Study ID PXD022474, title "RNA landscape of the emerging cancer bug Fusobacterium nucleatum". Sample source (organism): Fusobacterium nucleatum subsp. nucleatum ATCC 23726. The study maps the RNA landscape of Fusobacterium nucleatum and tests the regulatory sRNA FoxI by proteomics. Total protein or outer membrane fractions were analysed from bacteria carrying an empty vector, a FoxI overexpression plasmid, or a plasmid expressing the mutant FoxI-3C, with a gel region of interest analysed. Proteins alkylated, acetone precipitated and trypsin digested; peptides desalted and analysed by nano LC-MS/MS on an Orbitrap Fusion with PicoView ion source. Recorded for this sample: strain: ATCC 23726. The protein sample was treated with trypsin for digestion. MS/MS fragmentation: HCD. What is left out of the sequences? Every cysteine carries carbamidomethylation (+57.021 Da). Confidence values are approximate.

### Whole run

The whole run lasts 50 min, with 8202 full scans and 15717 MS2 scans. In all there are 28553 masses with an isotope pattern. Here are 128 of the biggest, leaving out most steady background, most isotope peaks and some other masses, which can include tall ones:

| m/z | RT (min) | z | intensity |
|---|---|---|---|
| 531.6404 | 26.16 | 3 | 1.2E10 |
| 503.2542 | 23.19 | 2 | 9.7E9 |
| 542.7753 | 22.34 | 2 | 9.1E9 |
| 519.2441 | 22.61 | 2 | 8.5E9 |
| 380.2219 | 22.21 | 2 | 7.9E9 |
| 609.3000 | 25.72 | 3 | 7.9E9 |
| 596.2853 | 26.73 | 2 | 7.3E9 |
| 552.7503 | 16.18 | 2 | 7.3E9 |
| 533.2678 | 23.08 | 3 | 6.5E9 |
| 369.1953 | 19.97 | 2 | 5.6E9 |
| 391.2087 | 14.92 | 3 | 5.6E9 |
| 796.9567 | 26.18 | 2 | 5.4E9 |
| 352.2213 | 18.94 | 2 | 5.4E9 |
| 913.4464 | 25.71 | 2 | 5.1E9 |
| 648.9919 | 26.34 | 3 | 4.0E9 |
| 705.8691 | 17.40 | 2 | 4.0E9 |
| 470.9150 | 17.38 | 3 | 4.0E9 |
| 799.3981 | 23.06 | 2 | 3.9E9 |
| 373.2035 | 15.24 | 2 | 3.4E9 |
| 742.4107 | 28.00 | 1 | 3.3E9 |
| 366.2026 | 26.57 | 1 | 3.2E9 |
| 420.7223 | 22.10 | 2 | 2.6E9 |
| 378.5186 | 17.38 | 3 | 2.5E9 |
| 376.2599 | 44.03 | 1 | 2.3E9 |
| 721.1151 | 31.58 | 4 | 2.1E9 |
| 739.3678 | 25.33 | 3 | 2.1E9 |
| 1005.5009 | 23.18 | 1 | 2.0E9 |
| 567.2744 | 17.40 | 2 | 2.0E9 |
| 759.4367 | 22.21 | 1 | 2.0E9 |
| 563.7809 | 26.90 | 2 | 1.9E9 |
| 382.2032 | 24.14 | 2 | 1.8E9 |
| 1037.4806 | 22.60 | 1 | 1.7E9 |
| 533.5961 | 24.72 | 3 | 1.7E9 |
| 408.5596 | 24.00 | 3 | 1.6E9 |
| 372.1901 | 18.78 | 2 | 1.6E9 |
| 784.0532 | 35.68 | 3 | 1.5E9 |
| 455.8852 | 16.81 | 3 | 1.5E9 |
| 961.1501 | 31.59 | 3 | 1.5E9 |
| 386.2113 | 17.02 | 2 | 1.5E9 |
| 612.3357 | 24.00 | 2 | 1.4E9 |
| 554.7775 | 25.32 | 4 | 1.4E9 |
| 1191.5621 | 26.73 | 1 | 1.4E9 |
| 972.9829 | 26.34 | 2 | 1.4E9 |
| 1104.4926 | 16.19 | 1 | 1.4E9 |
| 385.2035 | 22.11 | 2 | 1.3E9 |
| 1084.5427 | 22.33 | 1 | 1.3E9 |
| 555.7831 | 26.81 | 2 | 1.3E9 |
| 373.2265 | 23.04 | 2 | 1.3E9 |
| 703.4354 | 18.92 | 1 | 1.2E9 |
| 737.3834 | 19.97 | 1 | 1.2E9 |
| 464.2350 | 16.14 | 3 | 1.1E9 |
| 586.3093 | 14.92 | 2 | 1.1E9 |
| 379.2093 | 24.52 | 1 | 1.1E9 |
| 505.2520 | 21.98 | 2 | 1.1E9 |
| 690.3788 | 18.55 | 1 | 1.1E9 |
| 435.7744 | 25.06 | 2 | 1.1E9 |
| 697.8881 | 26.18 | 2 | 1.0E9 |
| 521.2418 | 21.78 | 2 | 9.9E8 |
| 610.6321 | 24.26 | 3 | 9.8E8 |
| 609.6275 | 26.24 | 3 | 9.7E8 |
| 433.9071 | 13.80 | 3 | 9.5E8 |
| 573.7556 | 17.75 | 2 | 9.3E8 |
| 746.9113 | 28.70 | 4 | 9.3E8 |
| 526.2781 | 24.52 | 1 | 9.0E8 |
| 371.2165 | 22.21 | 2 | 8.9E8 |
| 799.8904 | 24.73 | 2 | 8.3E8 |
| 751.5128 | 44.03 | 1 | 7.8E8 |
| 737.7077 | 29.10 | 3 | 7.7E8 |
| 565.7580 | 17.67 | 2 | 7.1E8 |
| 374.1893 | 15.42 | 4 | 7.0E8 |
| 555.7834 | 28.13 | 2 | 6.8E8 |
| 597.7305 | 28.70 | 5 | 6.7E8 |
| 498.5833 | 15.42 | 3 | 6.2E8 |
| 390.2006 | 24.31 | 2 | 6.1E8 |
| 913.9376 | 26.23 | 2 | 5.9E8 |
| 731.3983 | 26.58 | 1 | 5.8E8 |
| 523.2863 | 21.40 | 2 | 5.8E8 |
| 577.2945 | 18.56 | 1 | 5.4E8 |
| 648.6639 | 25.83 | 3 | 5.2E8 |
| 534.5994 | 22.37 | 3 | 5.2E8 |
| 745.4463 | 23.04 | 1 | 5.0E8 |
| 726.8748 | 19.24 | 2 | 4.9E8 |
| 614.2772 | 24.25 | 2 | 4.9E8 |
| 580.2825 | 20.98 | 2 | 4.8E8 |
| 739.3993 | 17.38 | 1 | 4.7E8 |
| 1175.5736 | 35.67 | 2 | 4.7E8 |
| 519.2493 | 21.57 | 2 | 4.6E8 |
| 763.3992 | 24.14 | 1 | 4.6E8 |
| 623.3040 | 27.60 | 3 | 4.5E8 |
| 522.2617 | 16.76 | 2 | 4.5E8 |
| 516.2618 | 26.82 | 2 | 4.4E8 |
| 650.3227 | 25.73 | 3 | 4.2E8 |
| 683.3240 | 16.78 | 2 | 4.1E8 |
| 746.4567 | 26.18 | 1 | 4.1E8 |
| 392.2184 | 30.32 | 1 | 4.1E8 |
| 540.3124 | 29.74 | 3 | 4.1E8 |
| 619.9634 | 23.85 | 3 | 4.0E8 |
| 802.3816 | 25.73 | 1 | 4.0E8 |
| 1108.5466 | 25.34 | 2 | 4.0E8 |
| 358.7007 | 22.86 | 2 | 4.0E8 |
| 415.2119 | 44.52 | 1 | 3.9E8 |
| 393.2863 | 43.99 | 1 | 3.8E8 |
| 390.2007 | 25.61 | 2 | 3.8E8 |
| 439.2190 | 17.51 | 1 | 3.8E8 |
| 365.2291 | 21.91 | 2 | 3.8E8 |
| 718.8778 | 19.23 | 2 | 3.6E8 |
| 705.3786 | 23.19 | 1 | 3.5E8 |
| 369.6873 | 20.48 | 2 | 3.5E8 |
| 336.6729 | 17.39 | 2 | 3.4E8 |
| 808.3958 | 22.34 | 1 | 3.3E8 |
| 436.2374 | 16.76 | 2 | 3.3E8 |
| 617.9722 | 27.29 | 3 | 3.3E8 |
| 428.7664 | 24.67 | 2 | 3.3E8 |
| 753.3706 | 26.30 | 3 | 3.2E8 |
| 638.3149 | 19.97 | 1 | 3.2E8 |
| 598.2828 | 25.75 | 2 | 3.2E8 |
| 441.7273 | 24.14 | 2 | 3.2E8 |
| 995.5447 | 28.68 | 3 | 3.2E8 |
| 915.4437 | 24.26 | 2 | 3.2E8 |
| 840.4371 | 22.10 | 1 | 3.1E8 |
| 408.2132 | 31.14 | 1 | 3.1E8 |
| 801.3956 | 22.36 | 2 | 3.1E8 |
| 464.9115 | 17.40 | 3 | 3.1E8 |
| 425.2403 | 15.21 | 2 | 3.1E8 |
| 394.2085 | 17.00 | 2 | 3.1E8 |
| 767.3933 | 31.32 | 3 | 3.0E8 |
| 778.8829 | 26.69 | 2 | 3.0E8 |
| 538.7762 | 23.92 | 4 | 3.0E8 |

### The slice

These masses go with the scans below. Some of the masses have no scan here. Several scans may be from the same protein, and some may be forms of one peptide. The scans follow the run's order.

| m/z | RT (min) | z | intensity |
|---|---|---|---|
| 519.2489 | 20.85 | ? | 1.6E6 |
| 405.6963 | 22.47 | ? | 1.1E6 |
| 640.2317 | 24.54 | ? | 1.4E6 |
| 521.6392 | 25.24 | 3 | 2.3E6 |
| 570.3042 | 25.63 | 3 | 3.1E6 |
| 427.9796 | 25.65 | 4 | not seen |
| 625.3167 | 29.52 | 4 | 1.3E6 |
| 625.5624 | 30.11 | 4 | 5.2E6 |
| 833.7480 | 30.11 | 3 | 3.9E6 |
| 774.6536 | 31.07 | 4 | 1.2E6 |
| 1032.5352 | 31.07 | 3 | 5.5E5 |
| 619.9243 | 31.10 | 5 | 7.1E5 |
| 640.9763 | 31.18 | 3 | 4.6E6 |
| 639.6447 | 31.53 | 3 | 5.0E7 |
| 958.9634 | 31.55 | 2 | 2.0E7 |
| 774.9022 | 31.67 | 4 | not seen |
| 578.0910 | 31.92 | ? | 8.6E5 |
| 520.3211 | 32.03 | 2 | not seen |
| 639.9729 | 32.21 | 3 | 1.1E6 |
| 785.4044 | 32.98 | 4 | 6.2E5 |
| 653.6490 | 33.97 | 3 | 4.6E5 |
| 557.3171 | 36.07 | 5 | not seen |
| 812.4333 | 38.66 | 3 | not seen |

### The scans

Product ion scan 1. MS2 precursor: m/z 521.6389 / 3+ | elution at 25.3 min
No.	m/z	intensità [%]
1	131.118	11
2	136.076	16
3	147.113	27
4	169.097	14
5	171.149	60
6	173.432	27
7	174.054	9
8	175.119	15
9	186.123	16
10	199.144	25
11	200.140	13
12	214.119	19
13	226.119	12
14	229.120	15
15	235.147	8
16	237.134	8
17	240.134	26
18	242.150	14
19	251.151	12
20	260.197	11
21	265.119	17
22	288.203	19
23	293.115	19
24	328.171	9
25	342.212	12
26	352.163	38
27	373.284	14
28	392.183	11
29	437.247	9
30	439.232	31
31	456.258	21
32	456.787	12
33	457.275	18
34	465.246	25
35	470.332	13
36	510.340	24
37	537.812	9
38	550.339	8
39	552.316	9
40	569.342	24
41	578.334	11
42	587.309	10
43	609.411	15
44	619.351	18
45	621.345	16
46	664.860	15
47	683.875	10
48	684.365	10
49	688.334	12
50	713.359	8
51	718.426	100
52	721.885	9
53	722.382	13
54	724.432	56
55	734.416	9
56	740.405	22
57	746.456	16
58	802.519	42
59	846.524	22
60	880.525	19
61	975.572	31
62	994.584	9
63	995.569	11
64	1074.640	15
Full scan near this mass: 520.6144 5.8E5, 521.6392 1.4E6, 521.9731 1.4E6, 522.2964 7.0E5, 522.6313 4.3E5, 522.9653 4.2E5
Likeliest peptide: KNVNINGVDVHILK
Certainty: very high
Fragment ions:
y1 147.113
b2-NH3 226.119
y2 260.197
b3 342.212
internal-DVH 352.163
y3 373.284
b4-NH3 439.232
b4 456.258
internal-DVHI 465.246
y4 510.340
b5-NH3 552.316
b5 569.342
b11-NH3^2 587.309
y5 609.411
y6 724.432
b7 740.405
y8 880.525

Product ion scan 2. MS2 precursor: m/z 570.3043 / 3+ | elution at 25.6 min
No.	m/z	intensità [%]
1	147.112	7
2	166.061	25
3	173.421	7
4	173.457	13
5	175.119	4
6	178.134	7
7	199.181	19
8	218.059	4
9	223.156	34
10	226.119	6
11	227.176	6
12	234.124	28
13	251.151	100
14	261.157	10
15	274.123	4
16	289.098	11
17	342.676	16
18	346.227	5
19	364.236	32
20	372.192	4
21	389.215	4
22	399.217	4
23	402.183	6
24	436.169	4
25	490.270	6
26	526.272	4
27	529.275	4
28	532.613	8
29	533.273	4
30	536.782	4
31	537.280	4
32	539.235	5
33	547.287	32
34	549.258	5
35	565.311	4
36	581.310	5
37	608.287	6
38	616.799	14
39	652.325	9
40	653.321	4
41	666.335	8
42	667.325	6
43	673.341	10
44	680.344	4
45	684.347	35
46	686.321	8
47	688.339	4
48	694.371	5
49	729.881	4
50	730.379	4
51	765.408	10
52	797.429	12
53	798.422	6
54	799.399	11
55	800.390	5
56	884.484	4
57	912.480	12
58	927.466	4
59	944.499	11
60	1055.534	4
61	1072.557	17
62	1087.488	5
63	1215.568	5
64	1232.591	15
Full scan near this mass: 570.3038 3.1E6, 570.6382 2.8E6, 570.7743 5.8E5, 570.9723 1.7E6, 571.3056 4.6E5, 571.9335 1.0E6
Likeliest peptide: LHIICGAFLHGTQNK
Certainty: very high
Fragment ions:
y1 147.112
internal-II-CO 199.181
internal-CG 218.059
a2 223.156
internal-II 227.176
b2 251.151
y2 261.157
internal-IC 274.123
internal-CGA 289.098
y6^2 342.676
b3-H2O 346.227
b3 364.236
y3-NH3 372.192
y3 389.215
y7^2 399.217
internal-ICGA 402.183
internal-CGAF 436.169
y4 490.270
y5-H2O 529.275
y14^3 532.613
y10^2 536.782
y10^2 isotope 537.280
y5 547.287
y11-NH3^2 608.287
y11^2 616.799
y6-H2O 666.335
y6-NH3 667.325
y12^2 673.341
y6 684.347
b6 694.371
y13^2 729.881
y13^2 isotope 730.379
b7 765.408
y7 797.429
y14^2 798.422
a8 884.484
b8 912.480
y8-NH3 927.466
y8 944.499
y10-NH3 1055.534
y10 1072.557
y11-NH3 1215.568
y11 1232.591

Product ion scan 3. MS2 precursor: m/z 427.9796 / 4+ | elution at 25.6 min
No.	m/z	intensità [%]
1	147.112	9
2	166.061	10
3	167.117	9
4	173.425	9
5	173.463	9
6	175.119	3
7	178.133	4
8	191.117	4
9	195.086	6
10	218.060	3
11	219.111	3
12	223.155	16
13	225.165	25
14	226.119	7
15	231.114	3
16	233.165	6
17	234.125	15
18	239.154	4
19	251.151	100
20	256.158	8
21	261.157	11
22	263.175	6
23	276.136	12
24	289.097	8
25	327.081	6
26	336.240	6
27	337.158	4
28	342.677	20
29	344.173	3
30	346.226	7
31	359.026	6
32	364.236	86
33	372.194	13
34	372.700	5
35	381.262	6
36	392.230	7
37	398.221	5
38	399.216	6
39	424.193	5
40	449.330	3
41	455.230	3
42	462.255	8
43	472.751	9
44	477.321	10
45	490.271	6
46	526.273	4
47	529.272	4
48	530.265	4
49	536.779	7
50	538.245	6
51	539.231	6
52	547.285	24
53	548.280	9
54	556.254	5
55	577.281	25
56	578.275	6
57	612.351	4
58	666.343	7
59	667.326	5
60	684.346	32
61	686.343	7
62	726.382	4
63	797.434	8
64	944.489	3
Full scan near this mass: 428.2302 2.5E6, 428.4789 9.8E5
Same neutral mass as scan 2, in a different charge state and at about the same time. The peaks in common include that scan's y4, y5, y6, y6^2, y7, y7^2, y8 and y10^2.
Likeliest peptide: LHIICGAFLHGTQNK
Certainty: very high
Fragment ions:
y1 147.112
internal-CG 218.060
a2 223.155
b2 251.151
y2 261.157
internal-GAF 276.136
internal-CGA 289.097
a3 336.240
y6^2 342.677
b3-H2O 346.226
b3 364.236
y3-NH3 372.194
internal-FLH 398.221
y7^2 399.216
internal-HGTQ 424.193
y8^2 472.751
b4 477.321
y4 490.271
y5-H2O 529.272
y5-NH3 530.265
y10^2 536.779
y5 547.285
y6-H2O 666.343
y6-NH3 667.326
y6 684.346
y7 797.434
y8 944.489

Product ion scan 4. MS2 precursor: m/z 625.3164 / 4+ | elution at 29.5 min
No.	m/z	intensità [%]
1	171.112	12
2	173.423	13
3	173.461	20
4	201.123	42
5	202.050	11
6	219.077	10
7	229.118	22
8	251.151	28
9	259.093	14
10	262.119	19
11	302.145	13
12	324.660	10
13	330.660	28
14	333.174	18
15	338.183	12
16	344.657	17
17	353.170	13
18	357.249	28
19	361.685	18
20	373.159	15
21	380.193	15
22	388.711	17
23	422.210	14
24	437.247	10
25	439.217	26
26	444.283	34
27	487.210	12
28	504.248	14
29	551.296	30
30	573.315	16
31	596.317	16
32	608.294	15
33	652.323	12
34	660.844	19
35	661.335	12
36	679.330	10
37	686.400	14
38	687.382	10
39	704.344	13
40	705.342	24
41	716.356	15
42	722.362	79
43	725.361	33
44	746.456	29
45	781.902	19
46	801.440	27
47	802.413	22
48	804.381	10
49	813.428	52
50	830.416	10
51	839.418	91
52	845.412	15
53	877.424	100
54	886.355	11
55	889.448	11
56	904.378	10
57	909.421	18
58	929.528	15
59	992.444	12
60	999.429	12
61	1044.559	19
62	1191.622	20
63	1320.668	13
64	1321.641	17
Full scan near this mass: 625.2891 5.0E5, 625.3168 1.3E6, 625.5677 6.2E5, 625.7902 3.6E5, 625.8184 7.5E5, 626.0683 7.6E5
Likeliest peptide: LHSVNNGVDLEEFDKDIESPIK
Certainty: very high
Fragment ions:
internal-DL-CO 201.123
internal-DL 229.118
b2 251.151
internal-EE 259.093
b6-NH3^2 324.660
b6^2 333.174
b3 338.183
b7-NH3^2 353.170
y3 357.249
b7^2 361.685
b4 437.247
y4 444.283
b5 551.296
y10^2 596.317
y11-NH3^2 652.323
y11^2 660.844
y6 686.400
b7-H2O 704.344
b7-NH3 705.342
y12-H2O^2 716.356
b7 722.362
y12^2 725.361
y13^2 781.902
y7 801.440
y14-H2O^2 830.416
y14^2 839.418
y8 929.528
y9 1044.559
y10 1191.622
y11 1320.668

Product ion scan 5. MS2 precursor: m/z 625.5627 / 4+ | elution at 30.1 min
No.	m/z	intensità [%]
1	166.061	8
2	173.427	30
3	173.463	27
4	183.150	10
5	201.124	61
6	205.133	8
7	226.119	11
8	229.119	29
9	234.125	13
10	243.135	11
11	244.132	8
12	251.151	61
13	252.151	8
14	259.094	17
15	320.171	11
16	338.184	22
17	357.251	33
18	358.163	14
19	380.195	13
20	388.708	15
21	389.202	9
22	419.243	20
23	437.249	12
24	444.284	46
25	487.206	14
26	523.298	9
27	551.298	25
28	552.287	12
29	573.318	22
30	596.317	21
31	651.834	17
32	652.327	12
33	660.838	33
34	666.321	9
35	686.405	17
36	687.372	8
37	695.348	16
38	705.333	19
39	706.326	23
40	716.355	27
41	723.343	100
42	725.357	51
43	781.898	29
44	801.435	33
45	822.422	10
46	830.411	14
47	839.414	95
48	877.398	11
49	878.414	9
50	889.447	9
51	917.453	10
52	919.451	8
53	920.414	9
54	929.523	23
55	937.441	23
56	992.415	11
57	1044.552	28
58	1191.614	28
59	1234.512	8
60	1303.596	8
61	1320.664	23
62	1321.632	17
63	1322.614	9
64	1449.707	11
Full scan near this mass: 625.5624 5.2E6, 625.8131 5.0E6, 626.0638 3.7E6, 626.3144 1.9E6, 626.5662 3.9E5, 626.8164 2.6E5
Compared with scan 4, the neutral mass is about 0.99 Da heavier. The peaks in common include scan 4's y9, y10, y10^2, y11, y11^2, y12^2, y13^2 and y14^2. Moved by the same mass: scan 4's b7 to 723.343.
Likeliest peptide: LHSVNN[Deamidated]GVDLEEFDKDIESPIK
Certainty: high
Also possible: LHSVN[Deamidated]NGVDLEEFDKDIESPIK (very low)
Same sequence; the site is what is uncertain.
Fragment ions (top candidate):
internal-DL-CO 201.124
internal-DL 229.119
internal-LE 243.135
b2 251.151
internal-EE 259.094
b3-H2O 320.171
b3 338.184
y3 357.251
internal-DLE 358.163
b4-H2O 419.243
b4 437.249
y4 444.284
internal-DLEE 487.206
a5 523.298
b5 551.298
y5 573.318
y10^2 596.317
y11-H2O^2 651.834
y11-NH3^2 652.327
y11^2 660.838
b6 666.321
y6 686.405
a7 695.348
b7-H2O 705.333
b7-NH3 706.326
y12-H2O^2 716.355
b7 723.343
y12^2 725.357
y13^2 781.898
y7 801.435
b8 822.422
y14-H2O^2 830.411
y14^2 839.414
y16^2 917.453
b9-NH3 920.414
y8 929.523
b9 937.441
y9 1044.552
y10 1191.614
y11 1320.664
y12 1449.707

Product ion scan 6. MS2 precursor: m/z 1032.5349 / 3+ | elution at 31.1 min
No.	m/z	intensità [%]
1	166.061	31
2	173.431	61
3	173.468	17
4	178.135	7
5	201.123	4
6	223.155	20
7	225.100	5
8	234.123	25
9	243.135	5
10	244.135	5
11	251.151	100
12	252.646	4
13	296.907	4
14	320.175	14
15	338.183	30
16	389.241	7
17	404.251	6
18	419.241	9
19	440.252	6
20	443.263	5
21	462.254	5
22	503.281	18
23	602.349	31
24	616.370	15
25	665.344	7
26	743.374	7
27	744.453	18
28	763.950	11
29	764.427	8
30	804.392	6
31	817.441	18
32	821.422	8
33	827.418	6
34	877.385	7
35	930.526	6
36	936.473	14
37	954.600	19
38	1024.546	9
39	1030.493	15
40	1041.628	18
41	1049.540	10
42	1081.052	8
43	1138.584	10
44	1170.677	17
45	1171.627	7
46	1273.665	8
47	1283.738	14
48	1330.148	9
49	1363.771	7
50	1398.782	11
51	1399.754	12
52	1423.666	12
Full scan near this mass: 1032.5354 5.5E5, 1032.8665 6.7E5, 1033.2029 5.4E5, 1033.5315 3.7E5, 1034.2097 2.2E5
Relative to scan 4, the neutral mass is about 597.35 Da heavier. Shared peaks include that scan's b2 and b3. Moved by the same mass: scan 4's y3 to 954.600 (y8 here), y4 to 1041.628 (y9 here), y6 to 1283.738 (y11 here), y7 to 1398.782 (y12 here).
Likeliest peptide: LHSVNNGVDLEEFDKDIESPIKLNLEK
Certainty: very high
Fragment ions:
a2 223.155
internal-HS 225.100
y4-H2O^2 243.135
b2 251.151
b3-H2O 320.175
b3 338.183
y3 389.241
b4-H2O 419.241
y4 503.281
y5 616.370
b6 665.344
y6 744.453
y13^2 763.950
b8-NH3 804.392
b8 821.422
y8 954.600
y9 1041.628
b10 1049.540
y10 1170.677
y11 1283.738
y12 1398.782

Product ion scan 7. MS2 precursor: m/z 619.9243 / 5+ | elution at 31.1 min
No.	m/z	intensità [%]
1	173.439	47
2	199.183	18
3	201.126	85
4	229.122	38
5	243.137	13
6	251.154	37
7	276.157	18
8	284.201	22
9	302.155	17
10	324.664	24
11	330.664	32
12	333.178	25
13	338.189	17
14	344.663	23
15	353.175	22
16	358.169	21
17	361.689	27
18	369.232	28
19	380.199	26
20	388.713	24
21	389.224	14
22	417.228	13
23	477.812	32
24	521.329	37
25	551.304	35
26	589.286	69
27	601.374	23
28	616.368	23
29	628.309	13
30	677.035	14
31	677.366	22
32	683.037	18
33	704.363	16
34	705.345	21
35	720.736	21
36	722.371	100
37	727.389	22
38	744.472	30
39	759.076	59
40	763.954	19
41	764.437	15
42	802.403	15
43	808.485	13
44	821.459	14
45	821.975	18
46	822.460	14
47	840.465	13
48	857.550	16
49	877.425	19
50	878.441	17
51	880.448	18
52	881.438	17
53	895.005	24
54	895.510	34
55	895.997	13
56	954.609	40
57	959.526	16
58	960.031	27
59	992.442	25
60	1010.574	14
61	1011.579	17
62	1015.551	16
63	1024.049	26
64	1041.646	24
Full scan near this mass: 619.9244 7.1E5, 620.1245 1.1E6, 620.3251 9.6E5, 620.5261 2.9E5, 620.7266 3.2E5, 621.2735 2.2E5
The same neutral mass as scan 6, in a different charge state and at about the same time. Recurring here: scan 6's b2, b3, y5, y8, y9 and y13^2.
Likeliest peptide: LHSVNNGVDLEEFDKDIESPIKLNLEK
Certainty: very high
Fragment ions:
internal-DL-CO 201.126
internal-DL 229.122
internal-LE 243.137
b2 251.154
y2 276.157
b6-NH3^2 324.664
b6^2 333.178
b3 338.189
b7-NH3^2 353.175
internal-DLE 358.169
b7^2 361.689
y8^2 477.812
y9^2 521.329
b5 551.304
y5 616.368
y17^3 683.037
b7-H2O 704.363
b7-NH3 705.345
y18^3 720.736
b7 722.371
y6 744.472
y19^3 759.076
y13^2 763.954
y14^2 821.459
y7 857.550
y15^2 895.005
y15^2 isotope 895.510
y8 954.609
y16^2 959.526
y16^2 isotope 960.031
y17-NH3^2 1015.551
y17^2 1024.049
y9 1041.646

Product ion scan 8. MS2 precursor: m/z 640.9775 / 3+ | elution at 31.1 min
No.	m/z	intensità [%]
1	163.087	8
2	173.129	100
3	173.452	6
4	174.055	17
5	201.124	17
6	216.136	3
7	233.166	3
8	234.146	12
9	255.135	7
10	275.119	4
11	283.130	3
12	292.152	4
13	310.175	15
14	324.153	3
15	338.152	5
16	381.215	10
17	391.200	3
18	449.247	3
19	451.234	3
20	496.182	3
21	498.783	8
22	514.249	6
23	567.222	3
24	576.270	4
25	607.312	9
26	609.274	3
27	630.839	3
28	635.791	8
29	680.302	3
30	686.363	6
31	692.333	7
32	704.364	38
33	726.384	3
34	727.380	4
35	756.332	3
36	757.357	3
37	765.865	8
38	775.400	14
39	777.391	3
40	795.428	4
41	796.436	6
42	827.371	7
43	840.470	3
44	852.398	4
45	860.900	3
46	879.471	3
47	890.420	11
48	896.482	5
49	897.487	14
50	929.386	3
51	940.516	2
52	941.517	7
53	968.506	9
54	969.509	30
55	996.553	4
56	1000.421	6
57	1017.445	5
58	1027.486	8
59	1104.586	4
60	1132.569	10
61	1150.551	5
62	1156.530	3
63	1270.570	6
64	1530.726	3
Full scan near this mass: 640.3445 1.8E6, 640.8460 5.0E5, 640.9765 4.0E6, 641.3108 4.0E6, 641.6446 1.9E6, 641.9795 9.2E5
Likeliest peptide: SIW[Trp->Kynurenin]FINEHDAPPEFSK
Certainty: high
Fragment ions:
a2 173.129
b2 201.124
y2-H2O 216.136
y2 234.146
internal-W[Trp->Kynurenin]F 338.152
y3 381.215
b3 391.200
internal-IW[Trp->Kynurenin]F 451.234
internal-NEHD 496.182
y9^2 514.249
y5 607.312
y11^2 635.791
y12^2 692.333
y6 704.364
y13-NH3^2 757.357
y13^2 765.865
y7 775.400
y14-NH3^2 852.398
y14^2 860.900
y8 890.420
y9 1027.486
y10 1156.530
y11 1270.570
y13 1530.726

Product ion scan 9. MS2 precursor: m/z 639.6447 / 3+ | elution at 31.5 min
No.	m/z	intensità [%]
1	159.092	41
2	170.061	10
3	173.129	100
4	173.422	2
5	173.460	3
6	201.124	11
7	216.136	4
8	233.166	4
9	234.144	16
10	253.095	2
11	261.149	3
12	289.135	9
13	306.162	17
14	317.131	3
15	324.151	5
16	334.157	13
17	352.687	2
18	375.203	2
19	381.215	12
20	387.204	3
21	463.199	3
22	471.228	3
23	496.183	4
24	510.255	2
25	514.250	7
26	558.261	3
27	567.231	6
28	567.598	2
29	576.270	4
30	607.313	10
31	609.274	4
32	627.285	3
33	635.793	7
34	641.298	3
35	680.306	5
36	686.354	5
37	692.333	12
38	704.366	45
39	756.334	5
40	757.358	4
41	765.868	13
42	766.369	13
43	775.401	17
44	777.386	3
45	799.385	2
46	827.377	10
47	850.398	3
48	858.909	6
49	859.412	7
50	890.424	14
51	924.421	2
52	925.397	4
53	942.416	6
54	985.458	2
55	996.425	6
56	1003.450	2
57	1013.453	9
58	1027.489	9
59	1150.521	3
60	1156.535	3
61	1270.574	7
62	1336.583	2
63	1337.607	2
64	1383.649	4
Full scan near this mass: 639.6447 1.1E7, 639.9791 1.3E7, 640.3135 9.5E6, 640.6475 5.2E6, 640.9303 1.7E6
Against scan 8, the neutral mass is about 4.00 Da lighter. The peaks in common include scan 8's y5, y6, y7, y10, y11, y11^2, y12^2 and y13^2. Moved by the same mass, divided by the ion's charge: that scan's b3 to 387.204, y14^2 to 858.909.
Likeliest peptide: SIWFINEHDAPPEFSK
Certainty: very high
Fragment ions:
immonium W 159.092
a2 173.129
b2 201.124
y2-H2O 216.136
y2 234.144
internal-HD 253.095
internal-WF-CO 306.162
internal-WF 334.157
y6^2 352.687
internal-FIN 375.203
y3 381.215
b3 387.204
internal-PPEF 471.228
internal-NEHD 496.183
y4 510.255
b8^2 514.250
internal-PPEFS 558.261
y5 607.313
y11-NH3^2 627.285
y11^2 635.793
y6-H2O 686.354
y12^2 692.333
y6 704.366
y13-NH3^2 757.358
y13^2 765.868
y13^2 isotope 766.369
y7 775.401
y14-NH3^2 850.398
y14^2 858.909
y14^2 isotope 859.412
b8 1027.489
y10 1156.535
y11 1270.574
y12 1383.649

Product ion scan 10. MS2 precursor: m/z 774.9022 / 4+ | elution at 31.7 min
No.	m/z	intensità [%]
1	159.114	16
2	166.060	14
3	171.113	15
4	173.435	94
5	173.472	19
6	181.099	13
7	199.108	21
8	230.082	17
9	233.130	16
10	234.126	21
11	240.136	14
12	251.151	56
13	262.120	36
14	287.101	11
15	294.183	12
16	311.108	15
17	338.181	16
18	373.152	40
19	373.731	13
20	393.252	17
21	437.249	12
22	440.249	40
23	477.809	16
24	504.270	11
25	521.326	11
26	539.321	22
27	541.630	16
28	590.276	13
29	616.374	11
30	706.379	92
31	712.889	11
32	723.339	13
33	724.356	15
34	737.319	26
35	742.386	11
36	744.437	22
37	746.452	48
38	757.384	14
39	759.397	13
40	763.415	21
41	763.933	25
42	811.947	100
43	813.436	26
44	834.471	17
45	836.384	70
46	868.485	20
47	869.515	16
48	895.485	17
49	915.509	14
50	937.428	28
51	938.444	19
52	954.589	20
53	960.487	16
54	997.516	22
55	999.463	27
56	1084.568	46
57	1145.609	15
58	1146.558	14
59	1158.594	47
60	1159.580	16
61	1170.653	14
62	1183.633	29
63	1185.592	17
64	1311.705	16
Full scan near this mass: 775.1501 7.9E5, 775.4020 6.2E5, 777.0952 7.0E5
Against scan 7, this peptide measures about 0.99 Da heavier. Shared peaks include scan 7's b2, b3, y5, y8, y8^2 and y9^2.
Likeliest peptide: LHSVNN[Deamidated]GVDLEEFDKDIESPIKLNLEK
Certainty: moderate
Also possible: LHSVN[Deamidated]NGVDLEEFDKDIESPIKLNLEK (very low)
Same sequence; the site is what is uncertain.
Fragment ions (top candidate):
b2 251.151
b3 338.181
b4 437.249
y8^2 477.809
y9^2 521.326
b11^2 590.276
y5 616.374
b7 723.339
y13^2 763.933
b9 937.428
y8 954.589
y10 1170.653

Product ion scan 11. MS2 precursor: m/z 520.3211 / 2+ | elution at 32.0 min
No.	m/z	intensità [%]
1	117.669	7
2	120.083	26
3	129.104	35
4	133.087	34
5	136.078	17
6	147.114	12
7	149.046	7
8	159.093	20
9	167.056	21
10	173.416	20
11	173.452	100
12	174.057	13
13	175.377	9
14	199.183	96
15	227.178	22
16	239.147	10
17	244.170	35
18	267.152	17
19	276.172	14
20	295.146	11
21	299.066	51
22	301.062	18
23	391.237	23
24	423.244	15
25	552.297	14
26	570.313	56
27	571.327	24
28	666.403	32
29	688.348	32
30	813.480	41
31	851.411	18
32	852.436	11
Likeliest peptide: LIFFKFPK
Certainty: high
Fragment ions:
immonium F 120.083
y1-H2O 129.104
y1 147.114
a2 199.183
b2 227.178
y2 244.170
y3 391.237
internal-FFK 423.244
internal-FFKF 570.313
y5 666.403
y6 813.480

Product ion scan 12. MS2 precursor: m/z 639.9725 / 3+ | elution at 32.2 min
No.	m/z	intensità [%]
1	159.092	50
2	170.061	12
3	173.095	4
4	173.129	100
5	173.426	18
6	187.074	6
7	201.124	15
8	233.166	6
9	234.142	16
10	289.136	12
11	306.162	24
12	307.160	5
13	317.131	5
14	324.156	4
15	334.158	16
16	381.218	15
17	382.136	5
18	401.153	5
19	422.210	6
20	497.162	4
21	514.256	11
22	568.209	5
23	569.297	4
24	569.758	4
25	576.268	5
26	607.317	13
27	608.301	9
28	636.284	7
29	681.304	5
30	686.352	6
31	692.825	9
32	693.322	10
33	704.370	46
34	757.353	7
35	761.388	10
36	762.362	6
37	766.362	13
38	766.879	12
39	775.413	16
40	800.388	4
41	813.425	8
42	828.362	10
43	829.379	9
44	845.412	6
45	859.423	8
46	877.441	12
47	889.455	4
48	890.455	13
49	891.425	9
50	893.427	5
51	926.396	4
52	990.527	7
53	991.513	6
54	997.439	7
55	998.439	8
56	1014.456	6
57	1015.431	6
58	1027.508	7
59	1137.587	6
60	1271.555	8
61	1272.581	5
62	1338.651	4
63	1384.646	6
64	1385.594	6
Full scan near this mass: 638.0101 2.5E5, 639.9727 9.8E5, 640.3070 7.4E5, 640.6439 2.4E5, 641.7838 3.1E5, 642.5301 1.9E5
Against scan 9, the neutral mass is about 0.98 Da heavier. The peaks in common include scan 9's b2, y2, y3, y5, y6 and y7. Shifted by that mass, divided by the ion's charge: scan 9's y11 to 1271.555, y11^2 to 636.284, y12 to 1384.646, y12^2 to 692.825, y13^2 to 766.362.
Likeliest peptide: SIWFIN[Deamidated]EHDAPPEFSK
Certainty: high
Fragment ions:
immonium W 159.092
a2 173.129
internal-DA 187.074
b2 201.124
y2 234.142
internal-WF-CO 306.162
internal-PPE 324.156
internal-WF 334.158
y3 381.218
internal-N[Deamidated]EH 382.136
y9^2 514.256
y10-H2O^2 569.758
y5 607.317
y11^2 636.284
y6-H2O 686.352
y12^2 692.825
y12^2 isotope 693.322
y6 704.370
y13-H2O^2 757.353
y13^2 766.362
y7 775.413
b7 891.425
y9 1027.508
y11 1271.555
y12 1384.646

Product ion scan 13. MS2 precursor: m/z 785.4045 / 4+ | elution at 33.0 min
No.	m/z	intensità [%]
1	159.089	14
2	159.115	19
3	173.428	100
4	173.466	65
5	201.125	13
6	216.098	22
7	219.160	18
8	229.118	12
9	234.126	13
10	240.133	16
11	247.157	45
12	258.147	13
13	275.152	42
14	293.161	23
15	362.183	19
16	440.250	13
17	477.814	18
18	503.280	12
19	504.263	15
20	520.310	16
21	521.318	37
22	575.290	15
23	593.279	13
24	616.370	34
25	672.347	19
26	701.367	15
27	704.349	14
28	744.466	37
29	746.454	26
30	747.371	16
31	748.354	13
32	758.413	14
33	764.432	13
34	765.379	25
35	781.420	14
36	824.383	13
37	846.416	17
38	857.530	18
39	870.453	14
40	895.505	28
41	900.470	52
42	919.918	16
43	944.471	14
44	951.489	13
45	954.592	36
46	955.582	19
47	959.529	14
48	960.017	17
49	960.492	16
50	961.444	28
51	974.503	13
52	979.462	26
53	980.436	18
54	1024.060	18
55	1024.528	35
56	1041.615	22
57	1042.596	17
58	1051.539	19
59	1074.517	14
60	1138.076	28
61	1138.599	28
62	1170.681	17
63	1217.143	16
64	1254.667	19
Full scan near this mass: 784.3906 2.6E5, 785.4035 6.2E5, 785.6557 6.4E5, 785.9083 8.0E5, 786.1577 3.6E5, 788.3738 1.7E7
Likeliest peptide: [Carbamyl]-LHSVNNGVDLEEFDKDIESPIKLNLEK
Certainty: very low
Fragment ions:
y2-H2O 258.147
y4 503.280
y9^2 521.318
y5 616.370
y6 744.466
b7 765.379
b8-H2O 846.416
y7 857.530
b16-NH3^2 919.918
y8 954.592
y16^2 959.529
b9-H2O 961.444
b9 979.462
y9 1041.615
b10-H2O 1074.517
y19^2 1138.076
y10 1170.681

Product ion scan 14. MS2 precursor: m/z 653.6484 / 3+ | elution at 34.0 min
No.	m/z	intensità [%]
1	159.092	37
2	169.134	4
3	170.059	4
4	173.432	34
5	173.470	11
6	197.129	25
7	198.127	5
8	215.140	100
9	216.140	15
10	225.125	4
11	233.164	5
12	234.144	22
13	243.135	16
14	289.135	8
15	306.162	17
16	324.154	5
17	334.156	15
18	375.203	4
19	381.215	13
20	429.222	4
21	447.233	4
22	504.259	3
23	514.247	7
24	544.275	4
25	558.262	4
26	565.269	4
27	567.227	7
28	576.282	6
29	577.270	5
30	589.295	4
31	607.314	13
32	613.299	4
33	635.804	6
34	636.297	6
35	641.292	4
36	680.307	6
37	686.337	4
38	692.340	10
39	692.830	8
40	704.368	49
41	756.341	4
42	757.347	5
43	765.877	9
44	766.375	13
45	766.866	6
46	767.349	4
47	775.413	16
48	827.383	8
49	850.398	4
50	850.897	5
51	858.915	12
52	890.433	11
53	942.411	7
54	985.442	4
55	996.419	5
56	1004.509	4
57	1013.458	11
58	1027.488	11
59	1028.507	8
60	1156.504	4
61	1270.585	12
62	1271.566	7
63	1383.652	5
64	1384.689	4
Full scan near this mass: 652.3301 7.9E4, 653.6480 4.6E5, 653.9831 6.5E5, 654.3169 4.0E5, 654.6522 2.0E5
Relative to scan 9, this peptide measures about 42.01 Da heavier. The peaks in common include scan 9's y6, y7, y11, y11^2, y12, y12^2, y13^2 and y14^2. Moved by the same mass: that scan's b2 to 243.135, b3 to 429.222.
Likeliest peptide: [Acetyl]-SIWFINEHDAPPEFSK
Certainty: moderate
Fragment ions:
immonium W 159.092
a2 215.140
y2-H2O 216.140
b2-H2O 225.125
y2 234.144
b2 243.135
internal-WF-CO 306.162
internal-WF 334.156
y3 381.215
b3 429.222
y9^2 514.247
b4-H2O 558.262
b4 576.282
y5-H2O 589.295
y5 607.314
y11^2 635.804
y6-H2O 686.337
y12^2 692.340
y6 704.368
y13-NH3^2 757.347
y13^2 765.877
y13^2 isotope 766.375
y7 775.413
y14-NH3^2 850.398
y14-NH3^2 isotope 850.897
y14^2 858.915
y8 890.433
y9 1027.488
y11 1270.585
y12 1383.652

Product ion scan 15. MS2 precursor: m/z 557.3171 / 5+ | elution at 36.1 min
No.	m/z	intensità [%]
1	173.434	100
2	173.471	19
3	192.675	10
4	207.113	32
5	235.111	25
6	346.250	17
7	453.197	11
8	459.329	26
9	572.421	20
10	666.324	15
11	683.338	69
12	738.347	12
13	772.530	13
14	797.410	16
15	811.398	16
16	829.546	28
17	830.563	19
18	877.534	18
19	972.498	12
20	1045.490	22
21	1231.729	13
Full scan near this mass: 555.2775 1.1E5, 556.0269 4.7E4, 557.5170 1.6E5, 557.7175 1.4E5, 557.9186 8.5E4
Likeliest peptide: NDKPDLIYASSPHLFAALGSLILAKK
Certainty: low
Fragment ions:
y3 346.250
y4 459.329
y5 572.421
b6 683.338
y7 772.530
y8 829.546

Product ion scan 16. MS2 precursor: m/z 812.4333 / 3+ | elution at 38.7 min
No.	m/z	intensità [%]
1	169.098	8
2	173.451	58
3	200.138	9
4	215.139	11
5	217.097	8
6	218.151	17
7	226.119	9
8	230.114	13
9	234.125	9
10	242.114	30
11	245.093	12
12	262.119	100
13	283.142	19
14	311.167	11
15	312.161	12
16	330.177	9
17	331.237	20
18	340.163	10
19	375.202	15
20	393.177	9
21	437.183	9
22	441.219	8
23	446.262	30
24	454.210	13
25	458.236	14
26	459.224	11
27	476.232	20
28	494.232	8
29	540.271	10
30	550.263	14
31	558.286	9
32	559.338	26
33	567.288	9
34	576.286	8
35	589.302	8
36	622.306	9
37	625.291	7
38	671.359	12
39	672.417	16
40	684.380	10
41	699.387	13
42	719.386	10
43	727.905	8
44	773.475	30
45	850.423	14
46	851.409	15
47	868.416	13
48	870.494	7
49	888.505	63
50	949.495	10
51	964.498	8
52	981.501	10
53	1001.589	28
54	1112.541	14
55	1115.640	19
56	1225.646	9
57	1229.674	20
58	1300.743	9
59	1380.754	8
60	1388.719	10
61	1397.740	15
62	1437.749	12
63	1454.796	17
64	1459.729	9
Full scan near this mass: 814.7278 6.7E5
Likeliest peptide: FNITYTGAIGPANNLDTLLDLAK
Certainty: very high
Fragment ions:
internal-PA 169.098
y2-H2O 200.138
internal-IT 215.139
y2 218.151
internal-GPA 226.119
internal-TGA 230.114
a2 234.125
b2-NH3 245.093
b2 262.119
internal-PAN 283.142
y3 331.237
internal-GPAN 340.163
b3 375.202
internal-YTGA 393.177
y4 446.262
b4-H2O 458.236
b4-NH3 459.224
y5 559.338
internal-PANNLD 625.291
y6 672.417
y13^2 699.387
y14-NH3^2 719.386
y14^2 727.905
y7 773.475
b8-H2O 850.423
b8-NH3 851.409
b8 868.416
y8-H2O 870.494
y8 888.505
b9 981.501
y9 1001.589
y10 1115.640
y11 1229.674
y13-NH3 1380.754
y13 1397.740
y14-NH3 1437.749
y14 1454.796

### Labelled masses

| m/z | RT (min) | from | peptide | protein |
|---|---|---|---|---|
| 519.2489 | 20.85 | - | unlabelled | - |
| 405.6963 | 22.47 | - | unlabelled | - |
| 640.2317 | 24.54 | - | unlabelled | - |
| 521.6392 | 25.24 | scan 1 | KNVNINGVDVHILK | Glycosyltransferase, group 1 family protein (D5RFG7) |
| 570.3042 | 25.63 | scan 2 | LHIICGAFLHGTQNK | Glycosyltransferase, group 1 family protein (D5RFG7) |
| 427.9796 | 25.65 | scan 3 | LHIICGAFLHGTQNK | Glycosyltransferase, group 1 family protein (D5RFG7) |
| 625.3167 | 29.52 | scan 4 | LHSVNNGVDLEEFDKDIESPIK | Glycosyltransferase, group 1 family protein (D5RFG7) |
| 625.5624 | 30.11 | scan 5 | LHSVNN[Deamidated]GVDLEEFDKDIESPIK (site uncertain) | Glycosyltransferase, group 1 family protein (D5RFG7) |
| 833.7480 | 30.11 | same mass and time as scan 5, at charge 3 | LHSVNN[Deamidated]GVDLEEFDKDIESPIK (site uncertain) | Glycosyltransferase, group 1 family protein (D5RFG7) |
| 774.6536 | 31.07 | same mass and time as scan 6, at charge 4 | LHSVNNGVDLEEFDKDIESPIKLNLEK | Glycosyltransferase, group 1 family protein (D5RFG7) |
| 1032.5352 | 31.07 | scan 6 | LHSVNNGVDLEEFDKDIESPIKLNLEK | Glycosyltransferase, group 1 family protein (D5RFG7) |
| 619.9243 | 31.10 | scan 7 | LHSVNNGVDLEEFDKDIESPIKLNLEK | Glycosyltransferase, group 1 family protein (D5RFG7) |
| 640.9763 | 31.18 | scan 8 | SIW[Trp->Kynurenin]FINEHDAPPEFSK | Glycosyltransferase, group 1 family protein (D5RFG7) |
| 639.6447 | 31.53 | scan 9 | SIWFINEHDAPPEFSK | Glycosyltransferase, group 1 family protein (D5RFG7) |
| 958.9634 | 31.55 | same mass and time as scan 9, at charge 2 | SIWFINEHDAPPEFSK | Glycosyltransferase, group 1 family protein (D5RFG7) |
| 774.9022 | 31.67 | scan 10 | LHSVNN[Deamidated]GVDLEEFDKDIESPIKLNLEK (site uncertain) | Glycosyltransferase, group 1 family protein (D5RFG7) |
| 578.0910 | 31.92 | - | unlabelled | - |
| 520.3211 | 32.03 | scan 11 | LIFFKFPK | Glycosyltransferase, group 1 family protein (D5RFG7) |
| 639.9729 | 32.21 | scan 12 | SIWFIN[Deamidated]EHDAPPEFSK | Glycosyltransferase, group 1 family protein (D5RFG7) |
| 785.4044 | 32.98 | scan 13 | [Carbamyl]-LHSVNNGVDLEEFDKDIESPIKLNLEK (only a guess) | Glycosyltransferase, group 1 family protein (D5RFG7), if the peptide is right |
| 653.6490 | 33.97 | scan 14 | [Acetyl]-SIWFINEHDAPPEFSK (uncertain) | Glycosyltransferase, group 1 family protein (D5RFG7), if the peptide is right |
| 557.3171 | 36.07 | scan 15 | NDKPDLIYASSPHLFAALGSLILAKK (uncertain) | Glycosyltransferase, group 1 family protein (D5RFG7), if the peptide is right |
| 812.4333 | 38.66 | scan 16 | FNITYTGAIGPANNLDTLLDLAK | Glycosyltransferase, group 1 family protein (D5RFG7) |

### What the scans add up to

- Scans 1, 2, 3, 4, 5, 6, 7, 8, 9, 10, 11, 12 and 16: 7 peptides of Glycosyltransferase, group 1 family protein (HMPREF0397_1952, D5RFG7). These scans cover residues 3-18, 37-51, 60-73, 94-101 and 194-243 of its 403 residues. Scans 13, 14 and 15 may belong here too.